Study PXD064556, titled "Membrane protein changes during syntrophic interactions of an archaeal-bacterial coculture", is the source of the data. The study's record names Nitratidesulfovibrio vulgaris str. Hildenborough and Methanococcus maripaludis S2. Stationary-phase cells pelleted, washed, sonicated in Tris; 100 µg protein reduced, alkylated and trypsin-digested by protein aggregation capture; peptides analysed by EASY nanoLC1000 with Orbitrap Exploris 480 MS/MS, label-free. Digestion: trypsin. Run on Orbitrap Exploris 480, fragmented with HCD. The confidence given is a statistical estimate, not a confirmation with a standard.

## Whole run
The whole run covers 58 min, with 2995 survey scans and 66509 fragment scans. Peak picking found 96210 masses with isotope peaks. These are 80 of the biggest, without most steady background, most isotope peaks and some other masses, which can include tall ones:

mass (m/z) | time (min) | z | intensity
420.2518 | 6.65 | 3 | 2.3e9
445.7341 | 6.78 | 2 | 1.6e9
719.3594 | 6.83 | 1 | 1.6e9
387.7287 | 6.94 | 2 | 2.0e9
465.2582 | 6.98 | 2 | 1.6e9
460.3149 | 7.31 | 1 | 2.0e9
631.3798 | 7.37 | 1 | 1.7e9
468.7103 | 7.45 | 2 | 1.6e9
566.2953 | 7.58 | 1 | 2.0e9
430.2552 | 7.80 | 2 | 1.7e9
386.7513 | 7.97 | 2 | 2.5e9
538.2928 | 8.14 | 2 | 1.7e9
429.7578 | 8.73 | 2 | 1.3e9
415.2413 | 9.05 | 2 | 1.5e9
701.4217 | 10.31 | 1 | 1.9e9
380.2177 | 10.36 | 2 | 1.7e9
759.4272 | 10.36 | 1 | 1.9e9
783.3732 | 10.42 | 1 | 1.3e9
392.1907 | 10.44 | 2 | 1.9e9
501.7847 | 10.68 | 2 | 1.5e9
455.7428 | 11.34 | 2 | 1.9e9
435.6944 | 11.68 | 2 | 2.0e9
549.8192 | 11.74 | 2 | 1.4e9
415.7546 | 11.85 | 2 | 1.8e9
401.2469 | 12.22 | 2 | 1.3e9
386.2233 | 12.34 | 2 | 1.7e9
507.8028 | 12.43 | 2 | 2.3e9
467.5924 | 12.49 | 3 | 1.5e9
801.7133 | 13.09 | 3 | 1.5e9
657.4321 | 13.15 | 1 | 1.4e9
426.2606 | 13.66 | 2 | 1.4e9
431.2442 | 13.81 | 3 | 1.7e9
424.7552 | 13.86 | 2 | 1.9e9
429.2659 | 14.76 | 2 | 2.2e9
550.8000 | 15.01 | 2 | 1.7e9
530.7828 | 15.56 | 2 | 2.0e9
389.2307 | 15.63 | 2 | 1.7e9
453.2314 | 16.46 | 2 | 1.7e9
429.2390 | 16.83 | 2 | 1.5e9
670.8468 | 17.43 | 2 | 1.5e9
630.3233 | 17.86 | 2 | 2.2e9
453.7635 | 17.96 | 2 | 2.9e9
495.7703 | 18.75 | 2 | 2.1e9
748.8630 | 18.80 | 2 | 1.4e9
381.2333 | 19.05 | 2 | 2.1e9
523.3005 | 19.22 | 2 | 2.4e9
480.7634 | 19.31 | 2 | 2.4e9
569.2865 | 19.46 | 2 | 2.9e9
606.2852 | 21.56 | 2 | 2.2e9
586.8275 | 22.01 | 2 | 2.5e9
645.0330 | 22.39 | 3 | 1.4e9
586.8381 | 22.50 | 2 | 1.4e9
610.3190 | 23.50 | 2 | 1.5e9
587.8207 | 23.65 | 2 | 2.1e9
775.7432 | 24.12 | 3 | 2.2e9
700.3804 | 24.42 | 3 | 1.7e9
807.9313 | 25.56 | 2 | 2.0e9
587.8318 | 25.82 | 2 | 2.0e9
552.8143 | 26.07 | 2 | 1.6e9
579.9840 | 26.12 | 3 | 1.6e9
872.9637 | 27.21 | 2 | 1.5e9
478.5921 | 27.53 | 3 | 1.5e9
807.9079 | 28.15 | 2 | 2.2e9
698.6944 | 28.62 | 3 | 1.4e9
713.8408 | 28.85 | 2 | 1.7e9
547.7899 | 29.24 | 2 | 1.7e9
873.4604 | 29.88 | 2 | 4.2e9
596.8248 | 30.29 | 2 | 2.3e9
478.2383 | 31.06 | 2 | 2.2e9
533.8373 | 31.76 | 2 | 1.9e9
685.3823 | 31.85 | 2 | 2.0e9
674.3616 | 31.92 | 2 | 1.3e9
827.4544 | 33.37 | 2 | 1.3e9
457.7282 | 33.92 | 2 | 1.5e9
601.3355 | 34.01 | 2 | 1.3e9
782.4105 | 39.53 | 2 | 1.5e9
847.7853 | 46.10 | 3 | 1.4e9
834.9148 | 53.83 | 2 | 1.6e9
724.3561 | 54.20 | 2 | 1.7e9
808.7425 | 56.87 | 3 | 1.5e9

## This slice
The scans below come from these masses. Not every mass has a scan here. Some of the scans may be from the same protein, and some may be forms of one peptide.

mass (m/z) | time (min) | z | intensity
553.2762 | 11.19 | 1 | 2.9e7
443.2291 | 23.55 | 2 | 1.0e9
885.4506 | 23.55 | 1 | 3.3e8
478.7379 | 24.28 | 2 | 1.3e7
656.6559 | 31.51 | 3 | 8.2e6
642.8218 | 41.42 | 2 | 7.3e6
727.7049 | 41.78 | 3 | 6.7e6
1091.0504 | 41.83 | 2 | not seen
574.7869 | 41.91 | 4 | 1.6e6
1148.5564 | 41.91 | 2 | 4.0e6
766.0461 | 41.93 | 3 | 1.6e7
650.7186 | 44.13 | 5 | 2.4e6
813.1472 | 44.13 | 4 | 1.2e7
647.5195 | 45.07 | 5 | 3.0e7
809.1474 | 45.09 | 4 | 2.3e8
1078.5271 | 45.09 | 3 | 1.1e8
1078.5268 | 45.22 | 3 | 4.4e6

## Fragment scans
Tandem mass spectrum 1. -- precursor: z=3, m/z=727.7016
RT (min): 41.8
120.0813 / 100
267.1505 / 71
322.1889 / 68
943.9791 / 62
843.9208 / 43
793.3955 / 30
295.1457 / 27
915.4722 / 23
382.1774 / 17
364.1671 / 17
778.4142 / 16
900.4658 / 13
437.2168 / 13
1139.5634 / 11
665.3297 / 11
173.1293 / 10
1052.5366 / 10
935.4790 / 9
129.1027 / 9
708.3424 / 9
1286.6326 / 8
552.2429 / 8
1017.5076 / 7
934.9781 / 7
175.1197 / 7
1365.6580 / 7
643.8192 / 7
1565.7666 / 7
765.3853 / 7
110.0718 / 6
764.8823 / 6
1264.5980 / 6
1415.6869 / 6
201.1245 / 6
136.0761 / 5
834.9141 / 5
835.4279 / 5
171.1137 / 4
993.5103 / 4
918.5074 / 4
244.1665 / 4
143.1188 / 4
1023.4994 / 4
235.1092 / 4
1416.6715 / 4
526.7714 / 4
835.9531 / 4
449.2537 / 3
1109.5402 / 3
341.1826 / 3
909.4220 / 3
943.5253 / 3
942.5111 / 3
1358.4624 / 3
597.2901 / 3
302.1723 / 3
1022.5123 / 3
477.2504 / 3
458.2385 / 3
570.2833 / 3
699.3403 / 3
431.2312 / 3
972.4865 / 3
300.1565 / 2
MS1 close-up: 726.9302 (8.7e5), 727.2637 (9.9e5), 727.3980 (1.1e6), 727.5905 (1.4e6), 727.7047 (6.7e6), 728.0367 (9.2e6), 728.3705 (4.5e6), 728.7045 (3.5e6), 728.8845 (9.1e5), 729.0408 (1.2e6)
What each peak is: 175.12: y1, 322.19: y2, 437.22: y3, 552.24: y4, 665.33: y5, 778.41: y6, 915.47: y7, 458.24: y7^2+, 1052.54: y8, 526.77: y8^2+, 1139.56: y9, 570.28: y9^2+, 1286.63: y10, 643.82: y10^2+, 1415.69: y11, 708.34: y11^2+, 764.88: y12^2+, 793.40: y13^2+, 843.92: y14^2+, 900.47: y15^2+, 943.98: y16^2+, 1017.51: y17^2+, 295.15: b2, 382.18: b3, 699.34: y11-18^2+, 834.91: y14-18^2+, 934.98: y16-18^2+, 364.17: b3-18, 477.25: b4-18, 267.15: a2, 143.12: int(GL-28), 171.11: int(GL), 173.13: int(SL-28), 201.12: int(SL), 235.11: int(FS), 300.16: int(GLE), 302.17: int(SLT), 110.07: Imm-H, 120.08: Imm-F, 765.39: y12^2+ isotope, 935.48: y16-18^2+ isotope
First choice: FFSLTGLEFSHHLIDDFR, probability 0.99
From: Sulfite reductase, dissimilatory-type subunit beta (dsvB, P45575, Nitratidesulfovibrio vulgaris)

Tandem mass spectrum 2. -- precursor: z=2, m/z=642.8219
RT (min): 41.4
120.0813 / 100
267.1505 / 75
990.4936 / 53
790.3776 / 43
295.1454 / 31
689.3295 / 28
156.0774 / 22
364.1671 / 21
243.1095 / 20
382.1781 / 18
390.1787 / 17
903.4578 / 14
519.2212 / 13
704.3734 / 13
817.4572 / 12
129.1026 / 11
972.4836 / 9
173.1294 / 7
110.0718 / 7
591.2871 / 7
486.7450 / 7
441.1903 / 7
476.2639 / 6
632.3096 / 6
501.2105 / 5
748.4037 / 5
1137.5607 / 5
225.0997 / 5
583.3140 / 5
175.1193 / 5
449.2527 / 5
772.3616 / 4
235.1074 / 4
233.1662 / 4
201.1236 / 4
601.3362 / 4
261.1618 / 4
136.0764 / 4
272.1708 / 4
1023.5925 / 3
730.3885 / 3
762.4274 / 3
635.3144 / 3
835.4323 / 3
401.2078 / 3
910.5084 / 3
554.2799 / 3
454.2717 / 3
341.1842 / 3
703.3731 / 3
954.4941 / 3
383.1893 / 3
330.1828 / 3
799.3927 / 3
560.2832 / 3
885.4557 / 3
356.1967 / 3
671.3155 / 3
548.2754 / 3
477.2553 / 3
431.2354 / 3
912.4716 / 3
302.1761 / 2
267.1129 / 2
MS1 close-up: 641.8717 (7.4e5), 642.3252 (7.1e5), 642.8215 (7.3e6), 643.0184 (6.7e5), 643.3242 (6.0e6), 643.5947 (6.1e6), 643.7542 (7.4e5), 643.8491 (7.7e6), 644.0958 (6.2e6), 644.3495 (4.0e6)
Against scan 1, the neutral mass is about 896.45 Da lighter. The peaks in common include that scan's b2 and b3. Moved by the same mass: that scan's y8 to 156.08 (y1 here), y9 to 243.11 (y2 here), y10 to 390.18 (y3 here), y11 to 519.22 (y4 here).
What each peak is: 156.08: y1, 243.11: y2, 390.18: y3, 519.22: y4, 632.31: y5, 689.33: y6, 790.38: y7, 903.46: y8, 990.49: y9, 1137.56: y10, 295.15: b2, 382.18: b3, 225.10: y2-18, 501.21: y4-18, 671.32: y6-18, 772.36: y7-18, 885.46: y8-18, 972.48: y9-18, 486.75: y9-18^2+, 560.28: y10-18^2+, 364.17: b3-18, 477.26: b4-18, 748.40: b7-18, 267.15: a2, 173.13: int(SL-28), 201.12: int(SL), 235.11: int(FS), 401.21: int(TGLE), 110.07: Imm-H, 120.08: Imm-F
First choice: FFSLTGLEFSH, probability 0.99
From: Sulfite reductase, dissimilatory-type subunit beta (dsvB, P45575, Nitratidesulfovibrio vulgaris)

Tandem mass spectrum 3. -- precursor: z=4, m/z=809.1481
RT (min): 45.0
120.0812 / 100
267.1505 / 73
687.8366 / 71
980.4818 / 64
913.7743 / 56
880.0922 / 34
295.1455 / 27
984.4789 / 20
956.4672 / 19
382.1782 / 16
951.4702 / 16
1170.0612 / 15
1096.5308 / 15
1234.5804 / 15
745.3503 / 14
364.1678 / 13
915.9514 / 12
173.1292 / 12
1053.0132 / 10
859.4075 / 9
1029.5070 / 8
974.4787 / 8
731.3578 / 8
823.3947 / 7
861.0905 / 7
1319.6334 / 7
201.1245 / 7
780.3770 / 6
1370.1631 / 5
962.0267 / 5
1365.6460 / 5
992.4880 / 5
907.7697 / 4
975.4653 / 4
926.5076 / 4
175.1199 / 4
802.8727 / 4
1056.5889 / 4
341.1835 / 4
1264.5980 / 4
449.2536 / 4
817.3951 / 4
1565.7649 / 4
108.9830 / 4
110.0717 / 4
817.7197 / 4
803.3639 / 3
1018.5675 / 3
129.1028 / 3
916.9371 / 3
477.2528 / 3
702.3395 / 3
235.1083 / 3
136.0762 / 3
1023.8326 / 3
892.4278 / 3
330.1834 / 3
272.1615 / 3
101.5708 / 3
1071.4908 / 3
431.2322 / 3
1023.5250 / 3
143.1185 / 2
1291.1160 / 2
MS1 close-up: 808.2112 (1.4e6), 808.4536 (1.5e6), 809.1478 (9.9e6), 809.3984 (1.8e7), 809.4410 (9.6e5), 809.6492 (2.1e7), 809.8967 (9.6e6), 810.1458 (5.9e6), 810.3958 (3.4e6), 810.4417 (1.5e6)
Relative to scan 1, this peptide measures about 1052.48 Da heavier. The peaks in common include that scan's b2, b3 and y1. Moved by the same mass, divided by the ion's charge: that scan's y7^2+ to 984.48 (y15^2+ here), y8^2+ to 1053.01 (y16^2+ here), y9^2+ to 1096.53 (y17^2+ here), y10^2+ to 1170.06 (y18^2+ here), y11^2+ to 1234.58 (y19^2+ here).
What each peak is: 175.12: y1, 859.41: y6, 956.47: y7, 1071.49: y8, 687.84: y10^2+, 745.35: y11^2+, 802.87: y12^2+, 915.95: y14^2+, 984.48: y15^2+, 1053.01: y16^2+, 1096.53: y17^2+, 731.36: y17^3+, 1170.06: y18^2+, 780.38: y18^3+, 1234.58: y19^2+, 823.39: y19^3+, 1291.12: y20^2+, 861.09: y20^3+, 1319.63: y21^2+, 880.09: y21^3+, 1370.16: y22^2+, 913.77: y22^3+, 951.47: y23^3+, 980.48: y24^3+, 1029.51: y25^3+, 295.15: b2, 382.18: b3, 702.34: b12^2+, 975.47: y15-18^2+, 364.17: b3-18, 477.25: b4-18, 267.15: a2, 173.13: int(SL-28), 201.12: int(SL), 235.11: int(FS), 272.16: int(LTG), 110.07: Imm-H, 120.08: Imm-F, 136.08: Imm-Y
First choice: FFSLTGLEFSHHLIDDFRDPAYYTWR, probability 0.99
From: Sulfite reductase, dissimilatory-type subunit beta (dsvB, P45575, Nitratidesulfovibrio vulgaris)

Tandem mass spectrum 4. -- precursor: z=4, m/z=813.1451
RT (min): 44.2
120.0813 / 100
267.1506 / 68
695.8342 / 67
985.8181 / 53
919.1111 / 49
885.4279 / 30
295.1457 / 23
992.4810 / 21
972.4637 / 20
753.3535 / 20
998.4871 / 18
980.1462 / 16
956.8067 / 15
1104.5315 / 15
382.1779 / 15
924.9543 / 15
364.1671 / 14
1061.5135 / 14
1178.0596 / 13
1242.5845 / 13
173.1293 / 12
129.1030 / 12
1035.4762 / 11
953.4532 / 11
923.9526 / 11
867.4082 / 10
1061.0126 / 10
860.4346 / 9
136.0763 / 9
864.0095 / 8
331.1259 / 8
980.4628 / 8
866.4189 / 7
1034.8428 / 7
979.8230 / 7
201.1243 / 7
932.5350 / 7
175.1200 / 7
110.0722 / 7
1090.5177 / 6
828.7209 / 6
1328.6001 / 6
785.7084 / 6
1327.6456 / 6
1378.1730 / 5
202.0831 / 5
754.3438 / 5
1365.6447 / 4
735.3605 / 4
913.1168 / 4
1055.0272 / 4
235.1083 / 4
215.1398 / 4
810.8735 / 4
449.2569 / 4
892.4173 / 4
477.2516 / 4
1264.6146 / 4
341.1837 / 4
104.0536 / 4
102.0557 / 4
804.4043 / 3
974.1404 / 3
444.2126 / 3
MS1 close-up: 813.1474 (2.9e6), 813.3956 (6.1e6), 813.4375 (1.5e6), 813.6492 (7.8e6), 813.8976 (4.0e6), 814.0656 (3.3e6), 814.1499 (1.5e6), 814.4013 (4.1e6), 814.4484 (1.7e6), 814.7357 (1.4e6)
Compared with scan 3, this peptide measures about 15.99 Da heavier. Recurring here: that scan's b2, b3 and y1. Shifted by that mass, divided by the ion's charge: that scan's y7 to 972.46, y10^2+ to 695.83, y11^2+ to 753.35, y12^2+ to 810.87, y14^2+ to 923.95.
What each peak is: 175.12: y1, 972.46: y7, 695.83: y10^2+, 753.35: y11^2+, 810.87: y12^2+, 867.41: y13^2+, 923.95: y14^2+, 992.48: y15^2+, 1061.01: y16^2+, 1104.53: y17^2+, 1178.06: y18^2+, 785.71: y18^3+, 1242.58: y19^2+, 828.72: y19^3+, 866.42: y20^3+, 1327.65: y21^2+, 885.43: y21^3+, 1378.17: y22^2+, 919.11: y22^3+, 956.81: y23^3+, 985.82: y24^3+, 1034.84: y25^3+, 295.15: b2, 382.18: b3, 364.17: b3-18, 477.25: b4-18, 267.15: a2, 173.13: int(SL-28), 201.12: int(SL), 215.14: int(LT), 235.11: int(FS), 102.06: Imm-E, 110.07: Imm-H, 120.08: Imm-F, 136.08: Imm-Y, 1061.51: y16^2+ isotope
First choice: FFSLTGLEFSHHLIDDFRDPAYYTW[Oxidation]R, probability 0.55 or FFSLTGLEFSHHLIDDFRDP[Oxidation]AYYTWR, probability 0.10
The doubt is over which residue is modified.
From: Sulfite reductase, dissimilatory-type subunit beta (dsvB, P45575, Nitratidesulfovibrio vulgaris), if the peptide is right

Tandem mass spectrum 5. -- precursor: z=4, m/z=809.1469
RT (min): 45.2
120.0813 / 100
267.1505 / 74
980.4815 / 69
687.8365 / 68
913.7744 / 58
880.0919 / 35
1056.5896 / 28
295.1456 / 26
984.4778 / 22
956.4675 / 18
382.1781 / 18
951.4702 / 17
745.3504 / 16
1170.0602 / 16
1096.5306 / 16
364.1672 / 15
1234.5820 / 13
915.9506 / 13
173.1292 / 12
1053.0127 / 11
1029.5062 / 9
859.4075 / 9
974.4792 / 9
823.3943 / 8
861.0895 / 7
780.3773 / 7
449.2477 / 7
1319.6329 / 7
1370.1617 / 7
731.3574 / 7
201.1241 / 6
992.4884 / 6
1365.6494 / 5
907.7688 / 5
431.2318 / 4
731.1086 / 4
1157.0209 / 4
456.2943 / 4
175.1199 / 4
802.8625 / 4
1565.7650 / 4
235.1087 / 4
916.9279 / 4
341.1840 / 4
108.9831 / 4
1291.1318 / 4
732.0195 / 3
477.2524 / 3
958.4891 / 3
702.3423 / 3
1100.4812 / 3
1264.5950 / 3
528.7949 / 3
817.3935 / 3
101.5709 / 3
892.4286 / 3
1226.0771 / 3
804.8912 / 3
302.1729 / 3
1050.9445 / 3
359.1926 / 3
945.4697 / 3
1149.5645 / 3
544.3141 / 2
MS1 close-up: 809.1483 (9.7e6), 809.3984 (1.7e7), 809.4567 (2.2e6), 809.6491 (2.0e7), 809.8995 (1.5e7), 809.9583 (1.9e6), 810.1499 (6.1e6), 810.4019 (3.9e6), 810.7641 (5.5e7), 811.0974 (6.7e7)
The same precursor as scan 3 and at about the same time. The peaks in common include scan 3's y20^3+, y21^2+, y21^3+, y22^2+, y22^3+, y23^3+, y24^3+ and y25^3+.
What each peak is: 175.12: y1, 859.41: y6, 956.47: y7, 687.84: y10^2+, 745.35: y11^2+, 802.86: y12^2+, 915.95: y14^2+, 984.48: y15^2+, 1053.01: y16^2+, 1096.53: y17^2+, 731.36: y17^3+, 1170.06: y18^2+, 780.38: y18^3+, 1234.58: y19^2+, 823.39: y19^3+, 1291.13: y20^2+, 861.09: y20^3+, 1319.63: y21^2+, 880.09: y21^3+, 1370.16: y22^2+, 913.77: y22^3+, 951.47: y23^3+, 980.48: y24^3+, 1029.51: y25^3+, 295.15: b2, 382.18: b3, 702.34: b12^2+, 1226.08: y19-17^2+, 364.17: b3-18, 477.25: b4-18, 267.15: a2, 804.89: precursor-17^4+, 173.13: int(SL-28), 201.12: int(SL), 235.11: int(FS), 302.17: int(SLT), 359.19: int(SLTG), 120.08: Imm-F
First choice: FFSLTGLEFSHHLIDDFRDPAYYTWR, probability 0.99
From: Sulfite reductase, dissimilatory-type subunit beta (dsvB, P45575, Nitratidesulfovibrio vulgaris)

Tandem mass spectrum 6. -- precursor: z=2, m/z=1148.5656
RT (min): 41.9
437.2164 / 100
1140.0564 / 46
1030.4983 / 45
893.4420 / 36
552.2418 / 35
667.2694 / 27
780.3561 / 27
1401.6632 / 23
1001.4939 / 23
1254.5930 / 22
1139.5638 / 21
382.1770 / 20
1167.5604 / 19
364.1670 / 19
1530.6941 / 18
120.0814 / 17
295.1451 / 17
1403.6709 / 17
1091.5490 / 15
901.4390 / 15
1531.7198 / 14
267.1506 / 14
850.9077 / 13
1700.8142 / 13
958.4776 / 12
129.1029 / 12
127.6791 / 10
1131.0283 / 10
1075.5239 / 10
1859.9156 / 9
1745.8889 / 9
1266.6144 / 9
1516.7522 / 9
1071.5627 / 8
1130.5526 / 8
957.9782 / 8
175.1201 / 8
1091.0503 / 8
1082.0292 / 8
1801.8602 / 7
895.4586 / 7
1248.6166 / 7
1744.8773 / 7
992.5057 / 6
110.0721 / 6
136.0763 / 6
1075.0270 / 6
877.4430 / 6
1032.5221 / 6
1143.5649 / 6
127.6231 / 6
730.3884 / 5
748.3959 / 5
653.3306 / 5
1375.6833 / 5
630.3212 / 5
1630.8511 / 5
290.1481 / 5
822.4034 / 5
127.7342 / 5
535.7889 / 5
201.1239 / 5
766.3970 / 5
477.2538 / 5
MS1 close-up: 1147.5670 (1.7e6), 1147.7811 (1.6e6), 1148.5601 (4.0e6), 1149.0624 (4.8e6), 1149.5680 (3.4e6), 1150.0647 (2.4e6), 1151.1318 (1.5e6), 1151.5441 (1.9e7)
Compared with scan 1, the neutral mass is about 115.03 Da heavier. Shared peaks include that scan's b2 and b3. Moved by the same mass: scan 1's y1 to 290.15 (y2 here), y2 to 437.22 (y3 here), y3 to 552.24 (y4 here), y4 to 667.27 (y5 here), y5 to 780.36 (y6 here).
What each peak is: 290.15: y2, 437.22: y3, 552.24: y4, 667.27: y5, 780.36: y6, 893.44: y7, 1030.50: y8, 1167.56: y9, 1254.59: y10, 1401.66: y11, 1530.69: y12, 822.40: y13^2+, 1700.81: y14, 850.91: y14^2+, 1801.86: y15, 901.44: y15^2+, 957.98: y16^2+, 1001.49: y17^2+, 1075.03: y18^2+, 295.15: b2, 382.18: b3, 653.33: b6, 895.46: b8, 1266.61: b11, 1403.67: b12, 1516.75: b13, 1744.88: b15, 1859.92: b16, 1082.03: b18^2+, 364.17: b3-18, 477.25: b4-18, 748.40: b7-18, 877.44: b8-18, 1248.62: b11-18, 267.15: a2, 1375.68: a12, 1139.56: precursor-18^2+, 1140.06: precursor-17^2+, 201.12: int(SL), 110.07: Imm-H, 120.08: Imm-F, 958.48: y16^2+ isotope, 1075.52: y18^2+ isotope, 1745.89: b15 isotope
First choice: FFSLTGLEFSHHLIDDFRD, probability 0.99
From: Sulfite reductase, dissimilatory-type subunit beta (dsvB, P45575, Nitratidesulfovibrio vulgaris)

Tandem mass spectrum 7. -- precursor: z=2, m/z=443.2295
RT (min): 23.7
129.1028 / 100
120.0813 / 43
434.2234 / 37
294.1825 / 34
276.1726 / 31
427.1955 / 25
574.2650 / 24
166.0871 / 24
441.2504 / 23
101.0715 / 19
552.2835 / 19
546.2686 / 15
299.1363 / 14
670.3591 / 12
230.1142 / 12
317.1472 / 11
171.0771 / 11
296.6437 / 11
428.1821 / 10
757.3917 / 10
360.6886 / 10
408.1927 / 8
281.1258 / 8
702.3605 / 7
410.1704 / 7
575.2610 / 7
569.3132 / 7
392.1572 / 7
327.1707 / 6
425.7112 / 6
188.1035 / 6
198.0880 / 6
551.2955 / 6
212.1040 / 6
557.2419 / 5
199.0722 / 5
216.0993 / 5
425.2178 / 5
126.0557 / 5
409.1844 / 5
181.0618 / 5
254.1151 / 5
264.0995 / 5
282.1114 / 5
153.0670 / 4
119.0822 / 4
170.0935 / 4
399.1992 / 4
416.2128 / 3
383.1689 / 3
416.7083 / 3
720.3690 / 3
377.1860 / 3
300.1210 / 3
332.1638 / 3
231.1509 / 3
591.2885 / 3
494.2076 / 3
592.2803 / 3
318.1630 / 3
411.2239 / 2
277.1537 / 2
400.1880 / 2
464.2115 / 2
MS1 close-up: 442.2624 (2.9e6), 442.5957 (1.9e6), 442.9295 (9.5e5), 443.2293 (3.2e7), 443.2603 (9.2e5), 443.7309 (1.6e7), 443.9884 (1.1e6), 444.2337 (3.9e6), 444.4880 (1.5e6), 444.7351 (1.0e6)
What each peak is: 166.09: y1, 294.18: y2, 441.25: y3, 569.31: y4, 670.36: y5, 757.39: y6, 216.10: b2, 317.15: b3, 592.28: b5, 720.37: b6, 360.69: b6^2+, 276.17: y2-18, 277.15: y2-17, 552.28: y4-17, 327.17: y5-17^2+, 198.09: b2-18, 199.07: b2-17, 299.14: b3-18, 300.12: b3-17, 427.20: b4-18, 428.18: b4-17, 574.27: b5-18, 702.36: b6-18, 101.07: a1, 188.10: a2, 434.22: precursor-18^2+, 212.10: int(TQ-18), 230.11: int(TQ), 377.19: int(TQF), 120.08: Imm-F
First choice: QSTQFKF, probability 0.99
From: Sulfite reductase, dissimilatory-type subunit beta (dsvB, P45575, Nitratidesulfovibrio vulgaris)

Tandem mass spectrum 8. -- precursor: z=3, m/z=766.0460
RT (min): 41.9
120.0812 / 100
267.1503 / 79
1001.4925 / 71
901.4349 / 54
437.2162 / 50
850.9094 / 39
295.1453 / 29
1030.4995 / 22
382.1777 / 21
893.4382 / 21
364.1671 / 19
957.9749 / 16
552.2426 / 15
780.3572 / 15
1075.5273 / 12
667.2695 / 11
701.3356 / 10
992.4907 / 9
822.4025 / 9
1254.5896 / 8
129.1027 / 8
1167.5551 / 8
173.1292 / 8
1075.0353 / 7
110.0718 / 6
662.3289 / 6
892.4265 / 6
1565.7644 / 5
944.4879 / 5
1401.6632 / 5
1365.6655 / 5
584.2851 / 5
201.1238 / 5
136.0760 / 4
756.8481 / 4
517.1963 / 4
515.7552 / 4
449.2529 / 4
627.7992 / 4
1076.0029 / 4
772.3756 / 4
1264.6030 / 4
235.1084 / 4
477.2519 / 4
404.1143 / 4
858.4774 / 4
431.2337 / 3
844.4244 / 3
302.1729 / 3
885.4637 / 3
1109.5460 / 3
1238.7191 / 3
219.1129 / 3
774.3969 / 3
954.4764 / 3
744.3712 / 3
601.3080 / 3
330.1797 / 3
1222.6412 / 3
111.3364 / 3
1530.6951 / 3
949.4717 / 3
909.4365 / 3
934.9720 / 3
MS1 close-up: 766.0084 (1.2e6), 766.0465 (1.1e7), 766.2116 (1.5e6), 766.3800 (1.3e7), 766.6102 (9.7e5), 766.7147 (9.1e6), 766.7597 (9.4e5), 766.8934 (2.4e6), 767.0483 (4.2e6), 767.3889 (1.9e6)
The same neutral mass as scan 6, at another charge and at about the same time. Shared peaks include that scan's y11, y12, y13^2+, y14^2+, y15^2+, y16^2+, y17^2+ and y18^2+.
What each peak is: 437.22: y3, 219.11: y3^2+, 552.24: y4, 667.27: y5, 780.36: y6, 893.44: y7, 1030.50: y8, 515.76: y8^2+, 1167.56: y9, 584.29: y9^2+, 1254.59: y10, 627.80: y10^2+, 1401.66: y11, 701.34: y11^2+, 1530.70: y12, 822.40: y13^2+, 850.91: y14^2+, 901.43: y15^2+, 957.97: y16^2+, 1001.49: y17^2+, 1075.04: y18^2+, 295.15: b2, 382.18: b3, 756.85: y12-18^2+, 892.43: y15-18^2+, 949.47: y16-17^2+, 992.49: y17-18^2+, 364.17: b3-18, 477.25: b4-18, 267.15: a2, 173.13: int(SL-28), 201.12: int(SL), 235.11: int(FS), 302.17: int(SLT), 110.07: Imm-H, 120.08: Imm-F
First choice: FFSLTGLEFSHHLIDDFRD, probability 0.99
From: Sulfite reductase, dissimilatory-type subunit beta (dsvB, P45575, Nitratidesulfovibrio vulgaris)

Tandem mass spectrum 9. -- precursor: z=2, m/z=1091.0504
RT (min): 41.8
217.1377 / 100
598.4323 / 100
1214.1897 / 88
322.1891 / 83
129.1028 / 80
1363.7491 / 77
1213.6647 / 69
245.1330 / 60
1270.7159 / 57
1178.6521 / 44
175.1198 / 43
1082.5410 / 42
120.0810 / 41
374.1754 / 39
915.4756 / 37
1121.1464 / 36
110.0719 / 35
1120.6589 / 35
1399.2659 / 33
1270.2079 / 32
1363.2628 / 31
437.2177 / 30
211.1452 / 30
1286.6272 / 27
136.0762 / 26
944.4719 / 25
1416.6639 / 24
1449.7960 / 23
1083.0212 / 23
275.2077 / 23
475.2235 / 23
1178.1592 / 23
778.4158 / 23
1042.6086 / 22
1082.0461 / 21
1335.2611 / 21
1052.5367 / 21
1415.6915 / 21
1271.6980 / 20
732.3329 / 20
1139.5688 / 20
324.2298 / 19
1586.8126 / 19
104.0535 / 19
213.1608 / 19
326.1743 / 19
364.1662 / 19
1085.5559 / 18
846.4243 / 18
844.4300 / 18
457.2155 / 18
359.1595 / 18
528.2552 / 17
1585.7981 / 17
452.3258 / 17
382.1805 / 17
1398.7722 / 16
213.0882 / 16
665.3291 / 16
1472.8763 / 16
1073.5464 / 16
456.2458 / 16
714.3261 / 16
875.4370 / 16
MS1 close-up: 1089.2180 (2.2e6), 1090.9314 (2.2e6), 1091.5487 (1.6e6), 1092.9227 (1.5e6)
The same neutral mass as scan 1, in a different charge state and at about the same time. Shared peaks include scan 1's y3, y5, y6, y7, y8, y9, y10 and y11.
What each peak is: 175.12: y1, 322.19: y2, 437.22: y3, 665.33: y5, 778.42: y6, 915.48: y7, 1052.54: y8, 1139.57: y9, 1286.63: y10, 1415.69: y11, 1585.80: y13, 382.18: b3, 364.17: b3-18, 1082.05: precursor-18^2+, 1082.54: precursor-17^2+, 110.07: Imm-H, 120.08: Imm-F, 1586.81: y13 isotope
First choice: FFSLTGLEFSHHLIDDFR, probability 0.99
From: Sulfite reductase, dissimilatory-type subunit beta (dsvB, P45575, Nitratidesulfovibrio vulgaris)

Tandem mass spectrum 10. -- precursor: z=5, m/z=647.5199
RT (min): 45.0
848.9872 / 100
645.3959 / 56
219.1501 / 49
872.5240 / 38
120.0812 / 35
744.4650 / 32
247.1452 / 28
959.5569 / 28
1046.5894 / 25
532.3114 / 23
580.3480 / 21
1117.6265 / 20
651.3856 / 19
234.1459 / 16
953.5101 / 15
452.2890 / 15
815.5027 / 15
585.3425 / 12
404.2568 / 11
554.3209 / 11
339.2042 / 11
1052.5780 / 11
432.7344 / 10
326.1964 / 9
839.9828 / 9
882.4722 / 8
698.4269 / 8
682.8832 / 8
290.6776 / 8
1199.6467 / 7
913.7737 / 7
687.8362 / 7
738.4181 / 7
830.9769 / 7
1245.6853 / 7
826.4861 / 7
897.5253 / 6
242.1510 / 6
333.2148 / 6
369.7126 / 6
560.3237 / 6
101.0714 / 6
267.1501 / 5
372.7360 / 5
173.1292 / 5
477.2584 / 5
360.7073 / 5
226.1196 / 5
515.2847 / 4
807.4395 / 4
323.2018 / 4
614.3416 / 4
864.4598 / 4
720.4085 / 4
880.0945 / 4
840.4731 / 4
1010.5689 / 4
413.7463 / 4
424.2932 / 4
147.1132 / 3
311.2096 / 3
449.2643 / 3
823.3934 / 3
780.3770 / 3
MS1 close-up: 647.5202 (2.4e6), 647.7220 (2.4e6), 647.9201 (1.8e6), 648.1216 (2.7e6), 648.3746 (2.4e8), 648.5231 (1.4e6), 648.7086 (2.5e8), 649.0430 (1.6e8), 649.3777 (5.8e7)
Same neutral mass as scan 3, at another charge and at about the same time. Shared peaks include scan 3's y10^2+, y18^3+, y19^3+, y21^3+ and y22^3+.
What each peak is: 687.84: y10^2+, 780.38: y18^3+, 823.39: y19^3+, 880.09: y21^3+, 913.77: y22^3+, 477.26: b4-18, 267.15: a2, 120.08: Imm-F
First choice: FFSLTGLEFSHHLIDDFRDPAYYTWR, probability 0.60
From: Sulfite reductase, dissimilatory-type subunit beta (dsvB, P45575, Nitratidesulfovibrio vulgaris), if the peptide is right
Likely co-fragmented peptide: VFPGALLQASSGAVLQAVSK (3+, m/z 648.37): 147.11: y1, 234.15: y2, 247.15: b2, 333.21: y3, 532.31: y5, 585.34: b6, 645.40: y6, 698.43: b7, 744.47: y7, 815.50: y8, 826.49: b8, 872.52: y9, 897.53: b9, 959.56: y10, 1046.59: y11, 1117.63: y12, 1199.65: b13, 1245.69: y13

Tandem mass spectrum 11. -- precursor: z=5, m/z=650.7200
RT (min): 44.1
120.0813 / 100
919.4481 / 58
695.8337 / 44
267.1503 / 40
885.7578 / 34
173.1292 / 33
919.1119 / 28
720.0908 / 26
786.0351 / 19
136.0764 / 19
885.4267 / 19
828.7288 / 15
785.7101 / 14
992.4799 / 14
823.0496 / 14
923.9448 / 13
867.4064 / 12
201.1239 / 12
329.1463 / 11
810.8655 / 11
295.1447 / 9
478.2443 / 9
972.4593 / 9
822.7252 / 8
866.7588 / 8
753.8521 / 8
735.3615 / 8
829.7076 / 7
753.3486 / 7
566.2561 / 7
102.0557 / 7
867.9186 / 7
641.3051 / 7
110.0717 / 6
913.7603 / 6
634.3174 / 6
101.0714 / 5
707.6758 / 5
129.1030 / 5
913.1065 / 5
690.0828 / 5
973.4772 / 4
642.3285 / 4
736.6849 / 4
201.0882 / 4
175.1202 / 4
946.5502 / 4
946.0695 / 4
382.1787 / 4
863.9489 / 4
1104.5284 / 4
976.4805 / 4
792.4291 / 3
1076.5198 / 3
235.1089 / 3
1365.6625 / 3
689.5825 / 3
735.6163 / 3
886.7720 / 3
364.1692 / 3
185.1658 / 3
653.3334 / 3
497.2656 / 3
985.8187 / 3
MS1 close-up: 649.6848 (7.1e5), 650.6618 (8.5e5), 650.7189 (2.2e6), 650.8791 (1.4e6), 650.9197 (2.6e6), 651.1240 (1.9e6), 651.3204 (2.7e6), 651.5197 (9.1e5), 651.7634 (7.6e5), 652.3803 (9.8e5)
Compared with scan 3, this peptide measures about 16.00 Da heavier. Recurring here: that scan's b2, b3 and y1. Moved by the same mass, divided by the ion's charge: that scan's y7 to 972.46, y10^2+ to 695.83, y11^2+ to 753.35, y12^2+ to 810.87, y14^2+ to 923.94.
What each peak is: 175.12: y1, 478.24: y3, 641.31: y4, 972.46: y7, 695.83: y10^2+, 753.35: y11^2+, 810.87: y12^2+, 867.41: y13^2+, 923.94: y14^2+, 992.48: y15^2+, 707.68: y16^3+, 1104.53: y17^2+, 736.68: y17^3+, 785.71: y18^3+, 828.73: y19^3+, 885.43: y21^3+, 919.11: y22^3+, 985.82: y24^3+, 295.14: b2, 382.18: b3, 653.33: b6, 364.17: b3-18, 863.95: b15-18^2+, 267.15: a2, 173.13: int(SL-28), 201.12: int(SL), 235.11: int(FS), 102.06: Imm-E, 110.07: Imm-H, 120.08: Imm-F, 136.08: Imm-Y, 753.85: y11^2+ isotope, 885.76: y21^3+ isotope, 919.45: y22^3+ isotope
First choice: FFSLTGLEFSHHLIDDFRDPAYYTW[Oxidation]R, probability 0.75
From: Sulfite reductase, dissimilatory-type subunit beta (dsvB, P45575, Nitratidesulfovibrio vulgaris), if the peptide is right

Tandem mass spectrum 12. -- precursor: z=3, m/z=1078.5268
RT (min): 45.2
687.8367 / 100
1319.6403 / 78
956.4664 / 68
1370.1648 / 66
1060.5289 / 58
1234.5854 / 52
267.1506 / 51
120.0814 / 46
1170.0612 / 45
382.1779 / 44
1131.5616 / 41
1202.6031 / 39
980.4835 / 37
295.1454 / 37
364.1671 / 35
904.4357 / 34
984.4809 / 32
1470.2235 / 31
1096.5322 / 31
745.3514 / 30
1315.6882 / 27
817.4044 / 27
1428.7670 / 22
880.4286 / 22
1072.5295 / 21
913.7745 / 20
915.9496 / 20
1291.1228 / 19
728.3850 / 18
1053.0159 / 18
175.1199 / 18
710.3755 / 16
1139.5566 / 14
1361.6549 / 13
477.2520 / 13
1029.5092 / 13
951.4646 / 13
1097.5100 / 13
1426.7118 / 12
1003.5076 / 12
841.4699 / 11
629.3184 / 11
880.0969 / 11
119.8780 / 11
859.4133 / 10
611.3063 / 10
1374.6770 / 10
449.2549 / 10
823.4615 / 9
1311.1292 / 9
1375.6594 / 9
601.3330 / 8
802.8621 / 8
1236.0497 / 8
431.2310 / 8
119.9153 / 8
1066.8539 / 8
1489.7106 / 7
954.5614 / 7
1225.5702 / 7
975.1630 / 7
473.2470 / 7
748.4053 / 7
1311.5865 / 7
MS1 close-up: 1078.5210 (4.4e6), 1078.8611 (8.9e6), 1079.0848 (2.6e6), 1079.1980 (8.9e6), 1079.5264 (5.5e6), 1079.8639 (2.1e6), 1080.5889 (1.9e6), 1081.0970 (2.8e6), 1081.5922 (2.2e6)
Same neutral mass as scan 5, in a different charge state and at about the same time. Recurring here: scan 5's y18^2+, y19^2+, y20^2+, y21^2+, y22^2+, y23^3+, y24^3+ and y25^3+.
What each peak is: 175.12: y1, 859.41: y6, 956.47: y7, 1374.68: y10, 687.84: y10^2+, 1489.71: y11, 745.35: y11^2+, 802.86: y12^2+, 915.95: y14^2+, 984.48: y15^2+, 1053.02: y16^2+, 1096.53: y17^2+, 1170.06: y18^2+, 1234.59: y19^2+, 1291.12: y20^2+, 1319.64: y21^2+, 1370.16: y22^2+, 1426.71: y23^2+, 951.46: y23^3+, 1470.22: y24^2+, 980.48: y24^3+, 1029.51: y25^3+, 295.15: b2, 382.18: b3, 1139.56: b19^2+, 1225.57: y19-18^2+, 1311.13: y21-17^2+, 1361.65: y22-17^2+, 364.17: b3-18, 477.25: b4-18, 748.41: b7-18, 267.15: a2, 1072.53: precursor-18^3+, 120.08: Imm-F
First choice: FFSLTGLEFSHHLIDDFRDPAYYTWR, probability 0.99
From: Sulfite reductase, dissimilatory-type subunit beta (dsvB, P45575, Nitratidesulfovibrio vulgaris)

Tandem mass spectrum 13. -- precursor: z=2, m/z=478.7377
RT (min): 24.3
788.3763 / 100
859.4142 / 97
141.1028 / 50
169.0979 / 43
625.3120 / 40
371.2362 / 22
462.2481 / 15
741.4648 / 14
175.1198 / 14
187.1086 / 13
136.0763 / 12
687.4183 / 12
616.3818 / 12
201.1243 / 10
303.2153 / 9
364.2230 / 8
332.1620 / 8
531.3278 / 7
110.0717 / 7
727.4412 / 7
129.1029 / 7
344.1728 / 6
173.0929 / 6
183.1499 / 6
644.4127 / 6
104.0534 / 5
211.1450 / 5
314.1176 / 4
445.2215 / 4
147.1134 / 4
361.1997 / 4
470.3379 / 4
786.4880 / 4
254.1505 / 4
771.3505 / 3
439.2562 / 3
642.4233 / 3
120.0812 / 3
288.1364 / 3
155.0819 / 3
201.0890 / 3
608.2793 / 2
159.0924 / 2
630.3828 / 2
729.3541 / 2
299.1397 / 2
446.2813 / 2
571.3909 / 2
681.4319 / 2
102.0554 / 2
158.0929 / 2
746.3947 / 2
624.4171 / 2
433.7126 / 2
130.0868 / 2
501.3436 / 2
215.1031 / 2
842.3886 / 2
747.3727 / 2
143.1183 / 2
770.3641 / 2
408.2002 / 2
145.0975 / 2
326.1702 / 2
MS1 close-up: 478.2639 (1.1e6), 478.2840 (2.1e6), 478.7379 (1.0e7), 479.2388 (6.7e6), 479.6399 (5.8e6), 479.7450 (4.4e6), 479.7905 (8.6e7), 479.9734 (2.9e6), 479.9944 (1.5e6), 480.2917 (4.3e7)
What each peak is: 175.12: y1, 361.20: y2, 462.25: y3, 625.31: y4, 788.38: y5, 859.41: y6, 169.10: b2, 332.16: b3, 158.09: y1-17, 344.17: y2-17, 445.22: y3-17, 608.28: y4-17, 770.36: y5-18, 771.35: y5-17, 842.39: y6-17, 141.10: a2, 288.14: int(TW), 136.08: Imm-Y, 159.09: Imm-W
First choice: PAYYTWR, probability 0.99
From: Sulfite reductase, dissimilatory-type subunit beta (dsvB, P45575, Nitratidesulfovibrio vulgaris)

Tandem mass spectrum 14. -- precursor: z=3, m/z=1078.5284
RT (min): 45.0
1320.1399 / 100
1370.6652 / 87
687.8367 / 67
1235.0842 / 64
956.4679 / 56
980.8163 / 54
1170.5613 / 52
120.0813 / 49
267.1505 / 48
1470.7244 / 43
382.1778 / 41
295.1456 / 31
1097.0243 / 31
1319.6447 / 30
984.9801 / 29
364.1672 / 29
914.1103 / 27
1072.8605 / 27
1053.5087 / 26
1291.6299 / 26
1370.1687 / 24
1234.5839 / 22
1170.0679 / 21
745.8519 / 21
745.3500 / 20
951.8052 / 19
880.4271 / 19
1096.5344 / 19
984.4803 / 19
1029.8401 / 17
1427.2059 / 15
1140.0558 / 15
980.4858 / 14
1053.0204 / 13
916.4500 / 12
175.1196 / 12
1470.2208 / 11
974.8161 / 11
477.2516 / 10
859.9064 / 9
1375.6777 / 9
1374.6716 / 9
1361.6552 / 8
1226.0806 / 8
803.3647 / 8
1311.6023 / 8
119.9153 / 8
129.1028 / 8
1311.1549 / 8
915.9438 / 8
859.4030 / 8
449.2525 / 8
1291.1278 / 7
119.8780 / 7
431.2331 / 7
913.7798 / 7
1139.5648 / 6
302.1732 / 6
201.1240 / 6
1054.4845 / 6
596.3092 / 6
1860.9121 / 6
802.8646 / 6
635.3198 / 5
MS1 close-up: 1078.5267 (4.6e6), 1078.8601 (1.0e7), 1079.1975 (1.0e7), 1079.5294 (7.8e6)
The same neutral mass as scan 3, in a different charge state and at about the same time. Recurring here: that scan's y16^2+, y17^2+, y18^2+, y19^2+, y20^2+, y21^2+, y22^2+ and y24^3+.
What each peak is: 175.12: y1, 859.40: y6, 956.47: y7, 1374.67: y10, 687.84: y10^2+, 745.35: y11^2+, 802.86: y12^2+, 915.94: y14^2+, 984.48: y15^2+, 1053.02: y16^2+, 1096.53: y17^2+, 1170.07: y18^2+, 1234.58: y19^2+, 1291.13: y20^2+, 1319.64: y21^2+, 1370.17: y22^2+, 1470.22: y24^2+, 980.49: y24^3+, 295.15: b2, 382.18: b3, 596.31: b5, 1139.56: b19^2+, 1054.48: y8-17, 1226.08: y19-17^2+, 1361.66: y22-17^2+, 364.17: b3-18, 477.25: b4-18, 635.32: b6-18, 267.15: a2, 1072.86: precursor-17^3+, 201.12: int(SL), 302.17: int(SLT), 120.08: Imm-F, 745.85: y11^2+ isotope, 803.36: y12^2+ isotope, 916.45: y14^2+ isotope, 984.98: y15^2+ isotope, 1170.56: y18^2+ isotope, 1235.08: y19^2+ isotope, 1375.68: y10 isotope
First choice: FFSLTGLEFSHHLIDDFRDPAYYTWR, probability 0.99
From: Sulfite reductase, dissimilatory-type subunit beta (dsvB, P45575, Nitratidesulfovibrio vulgaris)

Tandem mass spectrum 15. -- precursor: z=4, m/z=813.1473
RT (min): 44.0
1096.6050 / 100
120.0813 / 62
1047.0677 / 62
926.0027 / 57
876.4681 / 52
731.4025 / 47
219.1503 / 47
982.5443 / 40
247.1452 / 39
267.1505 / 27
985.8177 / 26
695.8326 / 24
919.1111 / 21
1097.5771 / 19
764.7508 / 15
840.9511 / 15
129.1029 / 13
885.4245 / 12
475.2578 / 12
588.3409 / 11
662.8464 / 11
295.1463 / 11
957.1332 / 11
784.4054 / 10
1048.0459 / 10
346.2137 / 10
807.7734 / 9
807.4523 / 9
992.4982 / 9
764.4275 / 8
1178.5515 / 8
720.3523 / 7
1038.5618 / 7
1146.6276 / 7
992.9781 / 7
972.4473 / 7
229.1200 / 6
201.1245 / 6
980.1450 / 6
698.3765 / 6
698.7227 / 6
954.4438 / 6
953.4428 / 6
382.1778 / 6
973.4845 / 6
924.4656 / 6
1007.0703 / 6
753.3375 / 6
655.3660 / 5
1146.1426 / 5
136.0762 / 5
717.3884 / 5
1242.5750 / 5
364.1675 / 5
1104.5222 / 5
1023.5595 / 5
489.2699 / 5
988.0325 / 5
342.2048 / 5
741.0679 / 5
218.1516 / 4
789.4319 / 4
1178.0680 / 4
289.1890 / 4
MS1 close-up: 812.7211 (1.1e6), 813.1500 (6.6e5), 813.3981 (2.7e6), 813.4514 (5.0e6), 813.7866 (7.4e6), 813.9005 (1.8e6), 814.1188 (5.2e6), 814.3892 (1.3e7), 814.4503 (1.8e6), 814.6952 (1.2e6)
What each peak is: 972.45: y7, 695.83: y10^2+, 753.34: y11^2+, 1104.52: y17^2+, 1178.07: y18^2+, 1242.58: y19^2+, 885.42: y21^3+, 919.11: y22^3+, 985.82: y24^3+, 295.15: b2, 382.18: b3, 954.44: y7-18, 364.17: b3-18, 267.15: a2, 342.20: int(LID), 120.08: Imm-F, 136.08: Imm-Y
First choice: FFSLTGLEFSHHLIDDFRDPAYYTW[Oxidation]R, probability 0.30 or FFSLTGLEFSHHLIDDFRDP[Oxidation]AYYTWR, probability 0.05
The doubt is over which residue is modified.
From: Sulfite reductase, dissimilatory-type subunit beta (dsvB, P45575, Nitratidesulfovibrio vulgaris), if the peptide is right

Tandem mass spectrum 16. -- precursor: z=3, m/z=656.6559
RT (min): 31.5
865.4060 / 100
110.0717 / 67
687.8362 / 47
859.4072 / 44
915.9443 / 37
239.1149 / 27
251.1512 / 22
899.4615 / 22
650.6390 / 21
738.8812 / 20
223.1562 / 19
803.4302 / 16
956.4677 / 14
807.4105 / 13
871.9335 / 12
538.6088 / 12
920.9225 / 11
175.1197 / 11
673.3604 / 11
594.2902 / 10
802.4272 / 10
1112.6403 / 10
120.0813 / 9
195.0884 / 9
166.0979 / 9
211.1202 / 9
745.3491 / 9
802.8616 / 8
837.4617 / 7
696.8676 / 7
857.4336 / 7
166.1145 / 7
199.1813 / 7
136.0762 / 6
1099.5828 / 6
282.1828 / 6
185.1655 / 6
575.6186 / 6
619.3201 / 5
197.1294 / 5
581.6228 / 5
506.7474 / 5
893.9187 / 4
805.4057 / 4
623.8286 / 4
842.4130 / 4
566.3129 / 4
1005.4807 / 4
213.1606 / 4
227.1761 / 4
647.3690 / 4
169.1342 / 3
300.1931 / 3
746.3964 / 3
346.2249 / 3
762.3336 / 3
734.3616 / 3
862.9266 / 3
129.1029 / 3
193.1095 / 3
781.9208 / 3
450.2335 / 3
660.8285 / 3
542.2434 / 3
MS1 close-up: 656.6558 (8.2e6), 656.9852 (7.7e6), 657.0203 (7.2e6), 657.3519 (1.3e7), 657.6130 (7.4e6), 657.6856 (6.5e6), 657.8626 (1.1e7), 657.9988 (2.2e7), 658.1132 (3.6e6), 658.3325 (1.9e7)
Relative to scan 5, this peptide measures about 1265.61 Da lighter. The peaks in common include that scan's y1, y6, y7, y10^2+, y11^2+, y12^2+ and y14^2+.
What each peak is: 175.12: y1, 859.41: y6, 956.47: y7, 687.84: y10^2+, 745.35: y11^2+, 802.86: y12^2+, 915.94: y14^2+, 251.15: b2, 594.29: b5, 506.75: b8^2+, 346.22: b3-18, 223.16: a2, 199.18: int(LI-28), 227.18: int(LI), 110.07: Imm-H, 120.08: Imm-F, 136.08: Imm-Y
First choice: HLIDDFRDPAYYTWR, probability 0.99
From: Sulfite reductase, dissimilatory-type subunit beta (dsvB, P45575, Nitratidesulfovibrio vulgaris)

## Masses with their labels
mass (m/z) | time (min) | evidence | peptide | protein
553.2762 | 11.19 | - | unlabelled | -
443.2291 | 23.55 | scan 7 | QSTQFKF | dsvB
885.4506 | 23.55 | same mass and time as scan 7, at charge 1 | QSTQFKF | dsvB
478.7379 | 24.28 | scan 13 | PAYYTWR | dsvB
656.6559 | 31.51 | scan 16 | HLIDDFRDPAYYTWR | dsvB
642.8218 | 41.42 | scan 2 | FFSLTGLEFSH | dsvB
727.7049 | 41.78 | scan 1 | FFSLTGLEFSHHLIDDFR | dsvB
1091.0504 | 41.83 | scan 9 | FFSLTGLEFSHHLIDDFR | dsvB
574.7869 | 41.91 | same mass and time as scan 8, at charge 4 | FFSLTGLEFSHHLIDDFRD | dsvB
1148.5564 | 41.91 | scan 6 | FFSLTGLEFSHHLIDDFRD | dsvB
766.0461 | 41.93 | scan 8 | FFSLTGLEFSHHLIDDFRD | dsvB
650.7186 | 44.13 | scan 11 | FFSLTGLEFSHHLIDDFRDPAYYTW[Oxidation]R (uncertain) | dsvB, if the peptide is right
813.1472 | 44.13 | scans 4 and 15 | FFSLTGLEFSHHLIDDFRDPAYYTW[Oxidation]R (uncertain) | dsvB, if the peptide is right
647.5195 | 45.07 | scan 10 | FFSLTGLEFSHHLIDDFRDPAYYTWR (uncertain) | dsvB, if the peptide is right
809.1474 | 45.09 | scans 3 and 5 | FFSLTGLEFSHHLIDDFRDPAYYTWR | dsvB
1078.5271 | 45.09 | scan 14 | FFSLTGLEFSHHLIDDFRDPAYYTWR | dsvB
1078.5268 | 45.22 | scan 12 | FFSLTGLEFSHHLIDDFRDPAYYTWR | dsvB

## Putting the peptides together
- Scans 1, 2, 3, 5, 6, 7, 8, 9, 12, 13, 14 and 16: 7 peptides of Sulfite reductase, dissimilatory-type subunit beta (dsvB, P45575, Nitratidesulfovibrio vulgaris). These scans cover residues 349-381 of its 381 residues. Scans 4, 10, 11 and 15 may belong here too.